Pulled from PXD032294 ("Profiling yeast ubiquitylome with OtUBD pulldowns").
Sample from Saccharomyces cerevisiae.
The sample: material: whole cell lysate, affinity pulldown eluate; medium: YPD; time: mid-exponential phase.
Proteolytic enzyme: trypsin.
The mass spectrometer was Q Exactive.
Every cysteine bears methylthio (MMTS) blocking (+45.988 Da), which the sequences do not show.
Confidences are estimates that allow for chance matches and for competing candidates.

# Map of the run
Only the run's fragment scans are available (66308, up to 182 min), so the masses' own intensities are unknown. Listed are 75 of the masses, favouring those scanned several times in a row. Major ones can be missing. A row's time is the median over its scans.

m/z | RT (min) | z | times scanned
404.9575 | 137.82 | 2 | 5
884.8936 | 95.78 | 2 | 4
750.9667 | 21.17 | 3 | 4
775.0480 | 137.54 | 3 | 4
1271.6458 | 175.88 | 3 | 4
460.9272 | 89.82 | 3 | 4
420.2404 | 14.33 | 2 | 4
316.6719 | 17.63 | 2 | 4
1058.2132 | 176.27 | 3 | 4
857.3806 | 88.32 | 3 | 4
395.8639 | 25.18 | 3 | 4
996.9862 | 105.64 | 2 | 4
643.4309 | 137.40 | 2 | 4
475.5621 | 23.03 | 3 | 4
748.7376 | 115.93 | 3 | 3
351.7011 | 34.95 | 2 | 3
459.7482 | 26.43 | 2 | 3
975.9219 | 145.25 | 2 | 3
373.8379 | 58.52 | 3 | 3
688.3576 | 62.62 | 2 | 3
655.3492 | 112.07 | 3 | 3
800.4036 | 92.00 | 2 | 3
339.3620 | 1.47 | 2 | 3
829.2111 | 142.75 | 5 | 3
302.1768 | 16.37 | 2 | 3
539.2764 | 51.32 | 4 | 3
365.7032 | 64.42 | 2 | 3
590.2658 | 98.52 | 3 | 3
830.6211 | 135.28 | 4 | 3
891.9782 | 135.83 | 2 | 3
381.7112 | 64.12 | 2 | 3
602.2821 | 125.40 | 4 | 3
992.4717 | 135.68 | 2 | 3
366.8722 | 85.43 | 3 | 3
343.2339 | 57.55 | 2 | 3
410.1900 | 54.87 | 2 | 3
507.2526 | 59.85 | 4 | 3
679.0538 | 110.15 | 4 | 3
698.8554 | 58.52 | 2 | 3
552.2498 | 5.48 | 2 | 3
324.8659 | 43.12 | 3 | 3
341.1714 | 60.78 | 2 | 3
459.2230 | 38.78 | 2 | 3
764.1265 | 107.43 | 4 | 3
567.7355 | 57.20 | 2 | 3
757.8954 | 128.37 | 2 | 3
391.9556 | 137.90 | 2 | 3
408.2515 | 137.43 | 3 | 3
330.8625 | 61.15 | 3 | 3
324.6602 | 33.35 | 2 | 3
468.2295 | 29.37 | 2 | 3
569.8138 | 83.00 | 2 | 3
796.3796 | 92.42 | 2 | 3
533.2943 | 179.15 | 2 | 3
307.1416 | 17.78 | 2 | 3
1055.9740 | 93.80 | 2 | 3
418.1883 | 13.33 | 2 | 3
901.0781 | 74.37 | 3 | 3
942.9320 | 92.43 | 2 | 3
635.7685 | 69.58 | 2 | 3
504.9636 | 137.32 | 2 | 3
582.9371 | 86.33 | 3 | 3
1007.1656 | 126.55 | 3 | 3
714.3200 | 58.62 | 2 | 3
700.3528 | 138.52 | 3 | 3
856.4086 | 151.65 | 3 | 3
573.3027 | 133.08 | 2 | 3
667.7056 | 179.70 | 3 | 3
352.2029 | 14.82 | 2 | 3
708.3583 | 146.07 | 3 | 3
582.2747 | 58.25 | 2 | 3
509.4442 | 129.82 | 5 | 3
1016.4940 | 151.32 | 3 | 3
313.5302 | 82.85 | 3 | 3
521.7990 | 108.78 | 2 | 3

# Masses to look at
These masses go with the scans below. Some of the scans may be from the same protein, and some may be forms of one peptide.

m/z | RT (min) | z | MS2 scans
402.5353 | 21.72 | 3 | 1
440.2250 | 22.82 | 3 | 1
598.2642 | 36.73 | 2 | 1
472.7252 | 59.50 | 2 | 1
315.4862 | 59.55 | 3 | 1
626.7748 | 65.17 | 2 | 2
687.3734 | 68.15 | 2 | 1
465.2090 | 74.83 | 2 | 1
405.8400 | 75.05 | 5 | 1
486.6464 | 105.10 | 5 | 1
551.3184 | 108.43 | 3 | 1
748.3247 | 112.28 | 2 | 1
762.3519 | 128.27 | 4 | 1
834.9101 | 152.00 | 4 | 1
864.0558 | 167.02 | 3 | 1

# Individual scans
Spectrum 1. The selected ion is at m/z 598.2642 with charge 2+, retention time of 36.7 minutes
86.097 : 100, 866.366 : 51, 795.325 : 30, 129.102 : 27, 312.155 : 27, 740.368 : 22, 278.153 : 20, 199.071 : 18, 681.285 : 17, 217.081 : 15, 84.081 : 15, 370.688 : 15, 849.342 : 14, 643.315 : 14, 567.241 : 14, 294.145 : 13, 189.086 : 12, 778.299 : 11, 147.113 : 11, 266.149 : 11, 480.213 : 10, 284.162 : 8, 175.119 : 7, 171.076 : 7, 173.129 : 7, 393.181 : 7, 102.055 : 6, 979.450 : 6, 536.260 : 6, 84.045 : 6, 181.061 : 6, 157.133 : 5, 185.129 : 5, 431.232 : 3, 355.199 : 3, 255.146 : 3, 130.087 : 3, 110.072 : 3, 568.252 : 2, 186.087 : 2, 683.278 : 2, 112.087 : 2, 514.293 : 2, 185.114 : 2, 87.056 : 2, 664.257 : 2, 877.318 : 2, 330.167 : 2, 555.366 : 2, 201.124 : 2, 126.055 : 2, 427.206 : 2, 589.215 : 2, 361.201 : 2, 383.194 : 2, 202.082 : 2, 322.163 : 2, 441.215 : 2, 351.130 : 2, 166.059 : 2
Marked peaks: 86.097 is immonium L/I, 866.366 is y8, 795.325 is y7, 129.102 is y1-H2O, 312.155 is b3-H2O, 278.153 is y2, 199.071 is b2-H2O, 681.285 is y6, 217.081 is b2, 84.081 is immonium K-NH3, 849.342 is y8-NH3, 567.241 is y5, 189.086 is a2, 778.299 is y7-NH3, 147.113 is y1, 480.213 is y4, 173.129 is internal SI-CO, 393.181 is y3, 102.055 is a1, 979.450 is y9, 84.045 is immonium E-H2O, 157.133 is internal IA-CO, 185.129 is internal IA, 130.087 is y1-NH3, 186.087 is internal AN, 87.056 is immonium N, 664.257 is y6-NH3, 330.167 is b3, 201.124 is internal SI, 383.194 is b4-H2O, 202.082 is internal NS
Putative peptide: ESIANNSSDMK (confident)
Protein: Amidophosphoribosyltransferase (ADE4, P04046)

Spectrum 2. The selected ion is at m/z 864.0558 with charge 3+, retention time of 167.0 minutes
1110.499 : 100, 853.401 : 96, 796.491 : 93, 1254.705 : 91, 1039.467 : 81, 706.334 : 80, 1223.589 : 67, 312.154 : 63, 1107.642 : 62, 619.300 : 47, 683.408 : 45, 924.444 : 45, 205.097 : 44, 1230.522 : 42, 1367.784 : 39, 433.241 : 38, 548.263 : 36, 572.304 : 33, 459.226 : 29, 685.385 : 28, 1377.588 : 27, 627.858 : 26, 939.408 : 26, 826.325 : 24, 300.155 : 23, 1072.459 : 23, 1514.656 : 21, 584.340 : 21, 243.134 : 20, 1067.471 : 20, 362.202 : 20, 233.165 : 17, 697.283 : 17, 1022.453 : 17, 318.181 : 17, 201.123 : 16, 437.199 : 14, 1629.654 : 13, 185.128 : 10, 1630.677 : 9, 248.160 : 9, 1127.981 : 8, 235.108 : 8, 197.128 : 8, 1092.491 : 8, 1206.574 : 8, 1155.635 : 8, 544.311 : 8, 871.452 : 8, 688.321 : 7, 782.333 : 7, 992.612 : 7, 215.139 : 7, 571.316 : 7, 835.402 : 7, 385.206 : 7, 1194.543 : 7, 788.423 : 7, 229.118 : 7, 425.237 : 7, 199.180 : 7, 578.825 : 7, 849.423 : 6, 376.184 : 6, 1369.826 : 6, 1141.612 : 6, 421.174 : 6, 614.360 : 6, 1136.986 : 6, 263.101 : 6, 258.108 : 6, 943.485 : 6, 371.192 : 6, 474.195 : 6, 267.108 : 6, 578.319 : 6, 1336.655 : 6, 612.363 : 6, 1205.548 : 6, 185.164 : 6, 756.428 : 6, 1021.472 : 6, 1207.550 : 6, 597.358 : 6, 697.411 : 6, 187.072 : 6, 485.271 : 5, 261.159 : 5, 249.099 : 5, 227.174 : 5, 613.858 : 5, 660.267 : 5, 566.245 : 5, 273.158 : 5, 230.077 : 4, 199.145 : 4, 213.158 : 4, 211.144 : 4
Marked peaks: 205.097 is b2, 1230.522 is y9, 1377.588 is y10, 939.408 is y7, 826.325 is y6, 1072.459 is y17^2, 1514.656 is y11, 1067.471 is y8, 697.283 is y5, 318.181 is b3, 437.199 is y3, 1127.981 is y18-H2O^2, 1136.986 is y18^2, 566.245 is y4
Putative peptide: GFLETGNLEDHFYQLEMELCR (confident)
Protein: V-type proton ATPase subunit d (VMA6, P32366)

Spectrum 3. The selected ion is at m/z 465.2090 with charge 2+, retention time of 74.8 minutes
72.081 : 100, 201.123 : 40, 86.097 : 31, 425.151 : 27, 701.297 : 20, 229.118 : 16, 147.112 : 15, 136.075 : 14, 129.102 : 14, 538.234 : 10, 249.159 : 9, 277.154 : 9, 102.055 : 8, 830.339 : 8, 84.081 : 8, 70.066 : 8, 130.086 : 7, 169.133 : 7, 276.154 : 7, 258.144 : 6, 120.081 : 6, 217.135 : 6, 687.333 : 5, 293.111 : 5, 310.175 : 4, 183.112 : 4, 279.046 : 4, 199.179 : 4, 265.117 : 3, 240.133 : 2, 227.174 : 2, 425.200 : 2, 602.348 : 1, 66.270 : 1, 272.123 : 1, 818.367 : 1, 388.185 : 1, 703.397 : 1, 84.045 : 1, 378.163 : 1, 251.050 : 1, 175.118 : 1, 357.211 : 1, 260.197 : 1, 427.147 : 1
Marked peaks: 72.081 is immonium V, 201.123 is a2, 86.097 is immonium L/I, 425.151 is y3, 701.297 is y5, 229.118 is b2, 147.112 is y1, 136.075 is immonium Y, 129.102 is y1-H2O, 538.234 is y4, 249.159 is internal YI-CO, 277.154 is internal YI, 102.055 is immonium E, 830.339 is y6, 84.081 is immonium K-NH3, 130.086 is y1-NH3, 276.154 is y2, 258.144 is y2-H2O, 293.111 is internal EY, 279.046 is internal CE, 265.117 is internal EY-CO, 84.045 is immonium E-H2O, 251.050 is internal CE-CO
Putative peptide: VEYICEK (confident)
Protein: Serine hydroxymethyltransferase, cytosolic (SHM2, P37291)

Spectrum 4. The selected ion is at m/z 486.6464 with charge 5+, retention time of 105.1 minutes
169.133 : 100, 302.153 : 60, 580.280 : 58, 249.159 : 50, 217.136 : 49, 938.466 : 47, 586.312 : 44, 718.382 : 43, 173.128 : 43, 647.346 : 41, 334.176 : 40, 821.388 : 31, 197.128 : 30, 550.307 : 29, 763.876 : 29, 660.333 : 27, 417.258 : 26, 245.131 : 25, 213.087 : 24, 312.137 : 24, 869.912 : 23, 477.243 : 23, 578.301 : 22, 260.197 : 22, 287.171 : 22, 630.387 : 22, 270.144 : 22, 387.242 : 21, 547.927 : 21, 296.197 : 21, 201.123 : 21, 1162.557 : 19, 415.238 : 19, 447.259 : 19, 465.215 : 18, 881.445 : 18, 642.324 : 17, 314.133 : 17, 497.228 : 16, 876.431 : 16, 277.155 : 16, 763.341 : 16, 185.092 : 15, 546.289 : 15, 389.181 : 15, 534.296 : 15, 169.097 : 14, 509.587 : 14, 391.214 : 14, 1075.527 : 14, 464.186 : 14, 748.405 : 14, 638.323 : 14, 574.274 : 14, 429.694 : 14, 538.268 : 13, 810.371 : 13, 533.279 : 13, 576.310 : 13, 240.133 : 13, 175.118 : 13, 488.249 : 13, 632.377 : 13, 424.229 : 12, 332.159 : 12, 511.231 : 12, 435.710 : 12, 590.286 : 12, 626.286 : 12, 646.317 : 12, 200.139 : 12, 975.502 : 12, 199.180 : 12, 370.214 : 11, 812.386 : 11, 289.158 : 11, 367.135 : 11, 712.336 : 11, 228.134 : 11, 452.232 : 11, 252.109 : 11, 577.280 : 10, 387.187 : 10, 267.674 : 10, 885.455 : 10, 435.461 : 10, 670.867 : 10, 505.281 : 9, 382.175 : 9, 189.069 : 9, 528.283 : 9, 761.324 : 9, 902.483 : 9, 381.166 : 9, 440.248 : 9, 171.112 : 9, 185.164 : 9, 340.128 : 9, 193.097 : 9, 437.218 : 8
Marked peaks: 302.153 is b3, 580.280 is y16^3, 217.136 is a2, 938.466 is y8, 718.382 is y6, 647.346 is y5, 334.176 is internal GLY, 821.388 is y15^2, 550.307 is a5, 763.876 is y14^2, 417.258 is y3, 245.131 is b2, 869.912 is y16^2, 578.301 is b5, 387.242 is a4, 547.927 is y15^3, 1162.557 is y10, 415.238 is b4, 447.259 is internal GLYL, 465.215 is internal MGLY, 881.445 is y7, 509.587 is y14^3, 1075.527 is y9, 464.186 is internal PDGGH, 638.323 is y11^2, 538.268 is y9^2, 240.133 is y6^3, 812.386 is y15-H2O^2, 367.135 is internal DGGH, 252.109 is internal GGH, 885.455 is b8-H2O, 528.283 is y4-H2O
Putative peptide: LMGLYLPDGGHLSHGYATENRK (confident)
Protein: Serine hydroxymethyltransferase, cytosolic (SHM2, P37291)

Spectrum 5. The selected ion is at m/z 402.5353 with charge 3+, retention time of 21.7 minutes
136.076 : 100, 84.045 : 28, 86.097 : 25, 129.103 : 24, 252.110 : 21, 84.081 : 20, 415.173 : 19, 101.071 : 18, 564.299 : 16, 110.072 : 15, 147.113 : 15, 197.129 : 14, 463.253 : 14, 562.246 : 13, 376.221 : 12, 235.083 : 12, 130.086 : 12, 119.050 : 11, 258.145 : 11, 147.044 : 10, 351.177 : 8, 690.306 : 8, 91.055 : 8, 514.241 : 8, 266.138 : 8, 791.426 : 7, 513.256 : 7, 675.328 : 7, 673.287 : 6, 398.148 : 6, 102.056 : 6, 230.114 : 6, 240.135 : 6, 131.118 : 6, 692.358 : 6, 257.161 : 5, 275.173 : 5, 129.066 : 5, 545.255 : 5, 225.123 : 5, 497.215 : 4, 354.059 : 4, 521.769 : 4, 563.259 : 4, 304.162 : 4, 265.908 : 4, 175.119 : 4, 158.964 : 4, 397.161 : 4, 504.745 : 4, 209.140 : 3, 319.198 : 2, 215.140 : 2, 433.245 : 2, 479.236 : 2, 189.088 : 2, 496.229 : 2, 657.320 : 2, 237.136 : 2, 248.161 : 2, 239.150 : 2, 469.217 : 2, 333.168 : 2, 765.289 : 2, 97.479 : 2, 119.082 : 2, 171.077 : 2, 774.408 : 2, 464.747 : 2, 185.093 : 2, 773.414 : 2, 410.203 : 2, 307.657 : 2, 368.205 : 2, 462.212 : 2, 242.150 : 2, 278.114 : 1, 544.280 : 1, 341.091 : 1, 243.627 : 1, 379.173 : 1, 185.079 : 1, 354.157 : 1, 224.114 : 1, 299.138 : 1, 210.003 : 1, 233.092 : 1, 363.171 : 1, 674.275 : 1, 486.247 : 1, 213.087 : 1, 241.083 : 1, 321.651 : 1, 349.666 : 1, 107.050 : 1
Marked peaks: 136.076 is immonium Y, 84.045 is immonium Q-NH3, 129.103 is y1-H2O, 252.110 is internal NH, 84.081 is immonium K-NH3, 415.173 is b3, 101.071 is immonium Q, 564.299 is y5, 110.072 is immonium H, 147.113 is y1, 463.253 is y4, 376.221 is y3, 130.086 is y1-NH3, 258.145 is y2-NH3, 351.177 is internal NHV, 514.241 is b4, 791.426 is y7, 513.256 is y9-NH3^2, 675.328 is y6-NH3, 398.148 is b3-NH3, 230.114 is internal QT, 692.358 is y6, 257.161 is y2-H2O, 275.173 is y2, 497.215 is b4-NH3, 521.769 is y9^2, 397.161 is b3-H2O, 209.140 is internal HV-CO, 479.236 is internal NHVQ, 189.088 is internal TS, 496.229 is b4-H2O, 237.136 is internal HV, 171.077 is internal TS-H2O, 774.408 is y7-NH3, 464.747 is y8^2, 773.414 is y7-H2O, 278.114 is b2, 224.114 is internal NH-CO, 363.171 is b6-H2O^2, 486.247 is a4, 321.651 is b5^2
Putative peptide: YNHVQTSTQK (confident)
Protein: Protein MRH1 (MRH1, Q12117) (or a close relative)

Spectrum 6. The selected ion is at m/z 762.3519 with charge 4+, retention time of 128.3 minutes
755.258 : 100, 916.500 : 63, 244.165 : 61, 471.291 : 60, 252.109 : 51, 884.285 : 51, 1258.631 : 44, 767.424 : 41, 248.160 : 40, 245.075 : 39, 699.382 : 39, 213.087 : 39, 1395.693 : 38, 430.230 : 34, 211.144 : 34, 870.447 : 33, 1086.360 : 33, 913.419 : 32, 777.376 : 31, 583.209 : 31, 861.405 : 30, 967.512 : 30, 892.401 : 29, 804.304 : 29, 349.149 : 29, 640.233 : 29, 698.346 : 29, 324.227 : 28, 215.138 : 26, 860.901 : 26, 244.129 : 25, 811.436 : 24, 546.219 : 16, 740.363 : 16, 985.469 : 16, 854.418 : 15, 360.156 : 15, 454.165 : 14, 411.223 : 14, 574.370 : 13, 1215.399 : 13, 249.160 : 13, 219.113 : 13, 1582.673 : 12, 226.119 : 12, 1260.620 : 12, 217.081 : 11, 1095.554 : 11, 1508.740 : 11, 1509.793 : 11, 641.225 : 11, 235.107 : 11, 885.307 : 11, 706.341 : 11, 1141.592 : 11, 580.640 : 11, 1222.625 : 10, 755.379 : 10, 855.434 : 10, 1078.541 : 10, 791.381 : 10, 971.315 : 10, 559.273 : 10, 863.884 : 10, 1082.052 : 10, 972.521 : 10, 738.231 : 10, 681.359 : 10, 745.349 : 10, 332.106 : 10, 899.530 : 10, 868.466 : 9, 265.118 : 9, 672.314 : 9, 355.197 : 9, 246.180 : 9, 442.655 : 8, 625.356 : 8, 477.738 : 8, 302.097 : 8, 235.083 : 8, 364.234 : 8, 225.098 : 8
Marked peaks: 755.258 is b7, 916.500 is y15^2, 252.109 is b2, 1258.631 is y10, 248.160 is y2, 1395.693 is y11, 1086.360 is b10, 583.209 is b5, 967.512 is y8, 640.233 is b6, 698.346 is y11^2, 324.227 is internal PIL, 811.436 is y13^2, 854.418 is y7, 454.165 is b4, 411.223 is y3, 574.370 is internal PILLH, 1215.399 is b11, 1095.554 is y9, 1078.541 is y9-NH3, 1082.052 is y18^2, 972.521 is y16-NH3^2, 738.231 is b7-NH3, 332.106 is internal SDE, 442.655 is b8^2, 625.356 is y5, 302.097 is internal DEG, 235.083 is b2-NH3, 364.234 is internal LLH
Putative peptide: NHSDEGDESDEPILLHYQLNDTLYTK (confident)
Protein: Prefoldin subunit 3 (PAC10, P48363)

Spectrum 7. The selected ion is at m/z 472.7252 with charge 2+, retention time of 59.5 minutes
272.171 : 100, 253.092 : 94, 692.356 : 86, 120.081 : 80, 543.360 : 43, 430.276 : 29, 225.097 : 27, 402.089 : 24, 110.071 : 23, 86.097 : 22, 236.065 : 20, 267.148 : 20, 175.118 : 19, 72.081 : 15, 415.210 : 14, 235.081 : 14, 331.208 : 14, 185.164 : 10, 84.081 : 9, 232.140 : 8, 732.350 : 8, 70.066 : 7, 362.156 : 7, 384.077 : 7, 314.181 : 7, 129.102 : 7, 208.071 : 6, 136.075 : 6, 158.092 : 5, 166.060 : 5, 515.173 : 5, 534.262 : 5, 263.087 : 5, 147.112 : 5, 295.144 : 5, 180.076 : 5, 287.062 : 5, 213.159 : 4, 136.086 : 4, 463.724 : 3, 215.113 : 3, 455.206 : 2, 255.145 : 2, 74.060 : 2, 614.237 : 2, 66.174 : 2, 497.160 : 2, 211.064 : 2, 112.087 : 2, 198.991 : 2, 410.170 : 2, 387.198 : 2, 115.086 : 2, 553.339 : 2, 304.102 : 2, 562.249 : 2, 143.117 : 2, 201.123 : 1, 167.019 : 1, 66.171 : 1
Marked peaks: 253.092 is b2, 692.356 is y6, 543.360 is y5, 430.276 is y4, 225.097 is a2, 402.089 is b3, 110.071 is immonium H, 86.097 is immonium L/I, 175.118 is y1, 72.081 is immonium V, 415.210 is y7^2, 235.081 is b2-H2O, 331.208 is y3, 185.164 is internal IV-CO, 232.140 is y2, 362.156 is internal CIV, 384.077 is b3-H2O, 314.181 is y3-NH3, 158.092 is y1-NH3, 515.173 is b4, 263.087 is internal CI, 287.062 is internal HC, 213.159 is internal IV, 463.724 is parent-H2O^2, 215.113 is y2-NH3, 614.237 is b5, 497.160 is b4-H2O, 112.087 is immonium R-NH3
Putative peptide: DHCIVVGR (confident)
Protein: rRNA 2'-O-methyltransferase fibrillarin (NOP1, P15646)

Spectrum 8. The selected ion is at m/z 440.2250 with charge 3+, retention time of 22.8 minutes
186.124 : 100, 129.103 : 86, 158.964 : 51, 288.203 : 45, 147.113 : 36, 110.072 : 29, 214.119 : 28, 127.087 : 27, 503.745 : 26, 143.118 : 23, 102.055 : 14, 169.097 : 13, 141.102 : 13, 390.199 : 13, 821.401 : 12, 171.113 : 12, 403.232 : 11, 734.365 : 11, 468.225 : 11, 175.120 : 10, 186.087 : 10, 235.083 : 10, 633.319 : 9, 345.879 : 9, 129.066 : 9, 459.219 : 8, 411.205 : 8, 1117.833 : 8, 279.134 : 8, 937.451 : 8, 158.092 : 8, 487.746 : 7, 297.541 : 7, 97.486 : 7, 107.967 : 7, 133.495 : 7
Marked peaks: 186.124 is a2, 129.103 is y1-H2O, 147.113 is y1, 214.119 is b2, 503.745 is y9^2, 102.055 is immonium E, 390.199 is y3, 821.401 is y7, 734.365 is y6, 468.225 is y8^2, 633.319 is y5, 459.219 is y8-H2O^2, 411.205 is y7^2
Putative peptide: NVVANSTDKNEK (confident)
Protein: Protein STU2 (STU2, P46675)

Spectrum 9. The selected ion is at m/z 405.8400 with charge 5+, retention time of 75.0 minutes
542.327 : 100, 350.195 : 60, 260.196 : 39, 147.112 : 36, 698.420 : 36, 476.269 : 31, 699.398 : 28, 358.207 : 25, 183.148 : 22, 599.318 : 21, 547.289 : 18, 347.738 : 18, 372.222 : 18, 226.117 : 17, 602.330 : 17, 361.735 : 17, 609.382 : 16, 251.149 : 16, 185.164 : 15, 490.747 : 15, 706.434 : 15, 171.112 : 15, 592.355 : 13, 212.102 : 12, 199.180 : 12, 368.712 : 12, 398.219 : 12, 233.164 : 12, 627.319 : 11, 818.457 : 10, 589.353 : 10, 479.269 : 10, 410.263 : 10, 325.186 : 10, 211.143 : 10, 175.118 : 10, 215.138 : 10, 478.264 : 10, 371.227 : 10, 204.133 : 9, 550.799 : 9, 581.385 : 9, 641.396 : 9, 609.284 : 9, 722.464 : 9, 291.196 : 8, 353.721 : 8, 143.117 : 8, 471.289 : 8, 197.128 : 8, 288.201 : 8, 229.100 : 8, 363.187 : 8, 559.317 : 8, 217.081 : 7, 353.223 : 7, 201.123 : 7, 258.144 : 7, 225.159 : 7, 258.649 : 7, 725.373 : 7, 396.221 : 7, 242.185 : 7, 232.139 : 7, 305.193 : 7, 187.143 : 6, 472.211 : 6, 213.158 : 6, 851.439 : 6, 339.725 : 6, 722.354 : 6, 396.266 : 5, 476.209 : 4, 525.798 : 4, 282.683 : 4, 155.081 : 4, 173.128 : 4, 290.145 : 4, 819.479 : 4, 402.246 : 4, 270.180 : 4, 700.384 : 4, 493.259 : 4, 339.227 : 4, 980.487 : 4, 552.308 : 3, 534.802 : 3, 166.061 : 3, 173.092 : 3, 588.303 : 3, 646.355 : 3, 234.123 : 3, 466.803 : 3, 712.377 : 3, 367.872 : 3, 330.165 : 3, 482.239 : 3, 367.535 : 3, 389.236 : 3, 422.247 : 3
Marked peaks: 147.112 is y1, 547.289 is y9^2, 372.222 is y3, 361.735 is b6^2, 609.382 is b5, 490.747 is y8^2, 592.355 is b5-NH3, 368.712 is y6^2, 479.269 is b4-NH3, 410.263 is b7^2, 581.385 is a5, 722.464 is b6, 353.223 is b6-NH3^2, 258.144 is y2-NH3, 305.193 is b5^2, 851.439 is y7, 700.384 is y12-NH3^2, 980.487 is y8, 466.803 is b8^2
Putative peptide: KRPNIIPIIEDARHPQK (confident)
Protein: rRNA 2'-O-methyltransferase fibrillarin (NOP1, P15646)

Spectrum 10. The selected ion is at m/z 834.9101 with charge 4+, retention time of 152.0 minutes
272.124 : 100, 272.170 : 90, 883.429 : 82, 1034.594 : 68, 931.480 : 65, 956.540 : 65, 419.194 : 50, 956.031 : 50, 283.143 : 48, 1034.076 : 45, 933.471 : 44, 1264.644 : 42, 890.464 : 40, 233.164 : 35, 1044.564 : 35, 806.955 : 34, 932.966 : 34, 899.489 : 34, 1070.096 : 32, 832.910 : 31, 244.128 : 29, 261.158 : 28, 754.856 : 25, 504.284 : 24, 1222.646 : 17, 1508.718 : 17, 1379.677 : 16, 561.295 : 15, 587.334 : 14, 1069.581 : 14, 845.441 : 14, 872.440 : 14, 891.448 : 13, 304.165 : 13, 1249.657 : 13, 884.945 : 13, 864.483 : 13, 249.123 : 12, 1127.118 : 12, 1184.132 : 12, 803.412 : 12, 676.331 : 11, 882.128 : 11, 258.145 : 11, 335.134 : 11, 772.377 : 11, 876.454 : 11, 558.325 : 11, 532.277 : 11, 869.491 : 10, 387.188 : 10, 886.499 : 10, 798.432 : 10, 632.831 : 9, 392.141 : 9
Marked peaks: 272.124 is internal DGV, 883.429 is y15^2, 931.480 is y7, 419.194 is internal DGVF, 933.471 is y16^2+i, 1264.644 is y10, 890.464 is b8, 1044.564 is y8, 932.966 is y16^2, 832.910 is y14^2, 754.856 is y12^2, 1508.718 is y12, 1379.677 is y11, 561.295 is y4, 872.440 is b8-H2O, 304.165 is internal GVF, 803.412 is y6, 258.145 is internal VTG, 335.134 is internal GNY, 387.188 is b7-H2O^2, 632.831 is y10^2, 392.141 is internal FED
Putative peptide: ITKFEDGVFTGNYVTGVEDGYIQELEEKR (probable)
Protein: Amidophosphoribosyltransferase (ADE4, P04046)

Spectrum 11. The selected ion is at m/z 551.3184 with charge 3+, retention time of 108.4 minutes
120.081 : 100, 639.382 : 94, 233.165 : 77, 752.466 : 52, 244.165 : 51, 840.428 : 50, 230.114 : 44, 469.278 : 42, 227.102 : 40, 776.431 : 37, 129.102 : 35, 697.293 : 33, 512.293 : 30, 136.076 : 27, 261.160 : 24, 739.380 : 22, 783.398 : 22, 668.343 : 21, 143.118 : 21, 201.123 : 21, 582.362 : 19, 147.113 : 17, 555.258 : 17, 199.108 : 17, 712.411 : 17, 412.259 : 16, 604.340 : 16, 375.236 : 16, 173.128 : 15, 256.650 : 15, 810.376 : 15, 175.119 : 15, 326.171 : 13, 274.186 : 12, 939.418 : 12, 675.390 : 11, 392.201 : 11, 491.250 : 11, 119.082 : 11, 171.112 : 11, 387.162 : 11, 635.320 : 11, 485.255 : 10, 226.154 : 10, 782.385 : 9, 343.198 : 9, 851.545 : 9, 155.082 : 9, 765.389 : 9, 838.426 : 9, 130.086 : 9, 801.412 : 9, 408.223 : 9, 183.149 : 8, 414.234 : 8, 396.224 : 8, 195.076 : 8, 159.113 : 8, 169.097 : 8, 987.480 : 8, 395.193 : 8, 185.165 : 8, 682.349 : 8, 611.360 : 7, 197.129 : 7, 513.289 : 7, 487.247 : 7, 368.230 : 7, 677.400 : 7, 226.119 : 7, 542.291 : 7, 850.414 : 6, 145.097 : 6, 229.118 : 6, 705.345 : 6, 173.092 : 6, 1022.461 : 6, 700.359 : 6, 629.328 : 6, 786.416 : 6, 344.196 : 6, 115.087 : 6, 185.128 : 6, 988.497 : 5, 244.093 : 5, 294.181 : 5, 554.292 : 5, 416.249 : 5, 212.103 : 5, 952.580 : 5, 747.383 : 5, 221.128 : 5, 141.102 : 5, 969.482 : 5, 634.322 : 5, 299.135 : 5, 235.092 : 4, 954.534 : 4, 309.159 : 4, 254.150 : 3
Marked peaks: 639.382 is y7, 752.466 is y8, 244.165 is y2, 230.114 is b2, 469.278 is y5, 129.102 is y1-H2O, 783.398 is b9-H2O, 582.362 is y6, 147.113 is y1, 412.259 is y4, 326.171 is b3-NH3, 226.154 is y2-H2O, 343.198 is b3, 851.545 is y9, 130.086 is y1-NH3, 801.412 is b9, 414.234 is b4, 396.224 is b4-H2O, 682.349 is b8-H2O, 368.230 is y8-NH3^2, 226.119 is internal GPA, 542.291 is b6, 700.359 is b8, 629.328 is b7, 212.103 is b2-H2O, 952.580 is y10
Putative peptide: TQIAAGSATVLGLGPAPK (confident)
Protein: Peptidyl-tRNA hydrolase 2 (PTH2, P34222)

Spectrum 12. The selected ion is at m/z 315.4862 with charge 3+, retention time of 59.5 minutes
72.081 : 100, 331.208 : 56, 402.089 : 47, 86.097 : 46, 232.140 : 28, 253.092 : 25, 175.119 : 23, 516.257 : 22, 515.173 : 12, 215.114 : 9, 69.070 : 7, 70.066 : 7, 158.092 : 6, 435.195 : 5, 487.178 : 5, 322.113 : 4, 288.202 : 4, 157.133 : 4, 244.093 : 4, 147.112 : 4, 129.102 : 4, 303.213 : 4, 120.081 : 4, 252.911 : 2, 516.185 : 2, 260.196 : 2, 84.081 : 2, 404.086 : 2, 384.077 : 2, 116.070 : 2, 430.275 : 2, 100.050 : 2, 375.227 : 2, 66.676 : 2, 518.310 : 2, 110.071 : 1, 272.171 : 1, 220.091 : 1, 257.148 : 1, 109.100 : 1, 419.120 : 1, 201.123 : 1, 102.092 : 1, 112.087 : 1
The same neutral mass as scan 7, in a different charge state and at about the same time. Shared peaks include scan 7's b2, b3, b4, y1, y2, y3 and y4.
Marked peaks: 72.081 is immonium V, 331.208 is y3, 402.089 is b3, 86.097 is immonium L/I, 232.140 is y2, 253.092 is b2, 175.119 is y1, 515.173 is b4, 215.114 is y2-NH3, 158.092 is y1-NH3, 487.178 is a4, 384.077 is b3-H2O, 430.275 is y4, 110.071 is immonium H, 112.087 is immonium R-NH3
Putative peptide: DHCIVVGR (confident)
Protein: rRNA 2'-O-methyltransferase fibrillarin (NOP1, P15646)

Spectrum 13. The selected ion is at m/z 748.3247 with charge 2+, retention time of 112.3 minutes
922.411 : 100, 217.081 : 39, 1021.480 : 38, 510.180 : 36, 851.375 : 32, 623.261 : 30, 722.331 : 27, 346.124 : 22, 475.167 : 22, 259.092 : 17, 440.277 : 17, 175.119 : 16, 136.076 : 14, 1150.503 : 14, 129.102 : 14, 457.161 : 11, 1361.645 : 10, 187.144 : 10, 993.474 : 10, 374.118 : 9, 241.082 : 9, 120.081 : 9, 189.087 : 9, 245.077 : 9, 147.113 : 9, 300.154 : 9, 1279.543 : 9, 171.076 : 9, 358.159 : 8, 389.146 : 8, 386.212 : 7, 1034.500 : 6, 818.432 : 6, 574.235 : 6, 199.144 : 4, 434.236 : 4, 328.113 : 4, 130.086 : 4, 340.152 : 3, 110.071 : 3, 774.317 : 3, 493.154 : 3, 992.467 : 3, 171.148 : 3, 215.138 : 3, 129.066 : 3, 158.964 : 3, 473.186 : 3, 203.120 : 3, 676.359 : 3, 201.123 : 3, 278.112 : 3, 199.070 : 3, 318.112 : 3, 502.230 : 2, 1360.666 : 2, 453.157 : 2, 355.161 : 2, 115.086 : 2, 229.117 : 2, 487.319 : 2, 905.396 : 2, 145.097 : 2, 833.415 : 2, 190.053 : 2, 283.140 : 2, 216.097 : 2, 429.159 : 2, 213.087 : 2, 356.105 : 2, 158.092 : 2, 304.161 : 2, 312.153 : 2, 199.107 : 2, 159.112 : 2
Marked peaks: 922.411 is y8, 217.081 is b2, 1021.480 is y9, 510.180 is y4, 851.375 is y7, 623.261 is y5, 722.331 is y6, 346.124 is b3, 475.167 is b4, 259.092 is internal EE, 175.119 is y1, 374.118 is internal DEE, 241.082 is internal EE-H2O, 189.087 is a2, 245.077 is internal DE, 300.154 is internal EVA, 358.159 is internal EEV, 574.235 is b5, 328.113 is b3-H2O, 340.152 is internal EEV-H2O, 774.317 is b7, 493.154 is y4-NH3, 473.186 is internal DEEV, 201.123 is internal EV-CO, 199.070 is b2-H2O, 453.157 is y3, 229.117 is internal EV, 356.105 is internal DEE-H2O, 158.092 is y1-NH3, 304.161 is y2
Putative peptide: TDEEVAEVIGCER (confident)
Protein: Amidophosphoribosyltransferase (ADE4, P04046)

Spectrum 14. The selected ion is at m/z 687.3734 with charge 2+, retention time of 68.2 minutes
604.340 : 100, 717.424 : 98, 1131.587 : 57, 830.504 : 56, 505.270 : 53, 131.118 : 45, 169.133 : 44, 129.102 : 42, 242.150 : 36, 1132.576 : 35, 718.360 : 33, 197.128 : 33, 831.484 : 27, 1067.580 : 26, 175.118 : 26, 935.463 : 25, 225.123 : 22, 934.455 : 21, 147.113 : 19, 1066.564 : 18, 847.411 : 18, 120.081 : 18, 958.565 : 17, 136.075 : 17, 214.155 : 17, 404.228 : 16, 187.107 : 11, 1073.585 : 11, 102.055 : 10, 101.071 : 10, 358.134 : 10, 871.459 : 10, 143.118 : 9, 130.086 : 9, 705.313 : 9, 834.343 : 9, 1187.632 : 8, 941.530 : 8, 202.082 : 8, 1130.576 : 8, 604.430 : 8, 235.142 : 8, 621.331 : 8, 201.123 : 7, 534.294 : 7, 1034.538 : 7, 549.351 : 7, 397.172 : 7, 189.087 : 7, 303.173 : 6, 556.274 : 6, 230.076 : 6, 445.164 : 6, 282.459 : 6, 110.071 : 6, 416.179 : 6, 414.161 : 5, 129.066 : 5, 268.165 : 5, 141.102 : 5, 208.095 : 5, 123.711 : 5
Marked peaks: 604.340 is y5, 717.424 is y6, 830.504 is y7, 505.270 is y4, 175.118 is y1, 958.565 is y8, 404.228 is y3, 187.107 is b2, 1073.585 is y9, 101.071 is immonium Q, 358.134 is internal NDQ, 1187.632 is y10, 941.530 is y8-NH3, 303.173 is y2, 445.164 is internal SNDQ, 416.179 is b4
Putative peptide: VSNDQLIVTTQR (confident)
Protein: Vacuolar membrane protein PEP3 (PEP3, P27801)

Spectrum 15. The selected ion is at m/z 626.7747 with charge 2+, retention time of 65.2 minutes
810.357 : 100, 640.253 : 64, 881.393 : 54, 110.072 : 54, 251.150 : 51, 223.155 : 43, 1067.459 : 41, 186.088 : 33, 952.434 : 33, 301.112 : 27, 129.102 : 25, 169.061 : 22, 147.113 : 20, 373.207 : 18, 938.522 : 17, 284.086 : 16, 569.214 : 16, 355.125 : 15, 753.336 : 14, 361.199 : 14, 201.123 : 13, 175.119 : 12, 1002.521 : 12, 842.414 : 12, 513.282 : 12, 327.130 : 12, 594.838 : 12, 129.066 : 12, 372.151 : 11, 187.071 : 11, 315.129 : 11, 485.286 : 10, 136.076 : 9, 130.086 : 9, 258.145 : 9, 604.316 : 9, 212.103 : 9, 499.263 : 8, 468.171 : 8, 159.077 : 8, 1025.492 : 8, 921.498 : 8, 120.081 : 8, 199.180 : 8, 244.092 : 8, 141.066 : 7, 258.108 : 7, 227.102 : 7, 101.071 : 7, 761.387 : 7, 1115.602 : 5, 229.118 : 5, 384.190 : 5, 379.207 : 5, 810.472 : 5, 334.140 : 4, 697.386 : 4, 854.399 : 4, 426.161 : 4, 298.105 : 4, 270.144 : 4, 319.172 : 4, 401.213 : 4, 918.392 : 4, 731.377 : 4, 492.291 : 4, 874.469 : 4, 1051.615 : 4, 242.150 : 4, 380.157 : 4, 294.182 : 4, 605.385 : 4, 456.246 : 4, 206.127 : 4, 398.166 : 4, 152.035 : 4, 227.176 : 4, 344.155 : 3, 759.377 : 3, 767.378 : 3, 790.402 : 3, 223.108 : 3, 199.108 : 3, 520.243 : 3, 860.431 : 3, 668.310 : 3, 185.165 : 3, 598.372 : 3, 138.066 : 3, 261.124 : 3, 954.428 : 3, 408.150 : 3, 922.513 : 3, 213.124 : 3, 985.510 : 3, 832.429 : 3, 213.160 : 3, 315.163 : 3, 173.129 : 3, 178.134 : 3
Marked peaks: 810.357 is y8, 640.253 is y6, 881.393 is y9, 1067.459 is y11, 186.088 is b2, 952.434 is y10, 301.112 is b3, 169.061 is b2-NH3, 284.086 is b3-NH3, 569.214 is y5, 355.125 is b4-NH3, 753.336 is y7, 175.119 is y1, 129.066 is internal AG, 372.151 is b4, 187.071 is internal DA, 315.129 is internal QDA, 468.171 is y4, 159.077 is internal DA-CO, 244.092 is internal QD, 258.108 is internal DAA, 101.071 is immonium Q, 426.161 is b5-NH3, 319.172 is y3, 242.150 is internal AGI, 344.155 is a4
Putative peptide: GQDAAGIATCGSR (confident)
Protein: Amidophosphoribosyltransferase (ADE4, P04046)

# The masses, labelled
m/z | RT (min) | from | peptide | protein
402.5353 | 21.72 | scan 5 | YNHVQTSTQK | MRH1 (or a close relative)
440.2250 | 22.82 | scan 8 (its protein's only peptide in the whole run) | NVVANSTDKNEK | STU2 (rests on one peptide)
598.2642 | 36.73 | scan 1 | ESIANNSSDMK | ADE4
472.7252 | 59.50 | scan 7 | DHCIVVGR | NOP1
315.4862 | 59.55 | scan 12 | DHCIVVGR | NOP1
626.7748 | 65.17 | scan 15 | GQDAAGIATCGSR | ADE4
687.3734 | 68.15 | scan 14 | VSNDQLIVTTQR | PEP3
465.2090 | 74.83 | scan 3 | VEYICEK | SHM2
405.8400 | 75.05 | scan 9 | KRPNIIPIIEDARHPQK | NOP1
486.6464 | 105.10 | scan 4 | LMGLYLPDGGHLSHGYATENRK | SHM2
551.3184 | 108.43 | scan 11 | TQIAAGSATVLGLGPAPK | PTH2
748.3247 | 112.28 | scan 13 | TDEEVAEVIGCER | ADE4
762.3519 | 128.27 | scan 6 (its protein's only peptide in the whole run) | NHSDEGDESDEPILLHYQLNDTLYTK | PAC10 (rests on one peptide)
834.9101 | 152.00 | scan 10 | ITKFEDGVFTGNYVTGVEDGYIQELEEKR | ADE4
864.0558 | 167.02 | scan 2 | GFLETGNLEDHFYQLEMELCR | VMA6

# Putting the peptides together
- Scans 1, 10, 13 and 15: 4 peptides of Amidophosphoribosyltransferase (ADE4, P04046). These scans cover residues 31-43, 428-440 and 458-497 of its 510 residues.
- Scans 3 and 4: 2 peptides of Serine hydroxymethyltransferase, cytosolic (SHM2, P37291). These scans cover residues 129-150 and 364-370 of its 469 residues.
- Scans 7, 9 and 12: 2 peptides of rRNA 2'-O-methyltransferase fibrillarin (NOP1, P15646). These scans cover residues 213-229 and 312-319 of its 327 residues.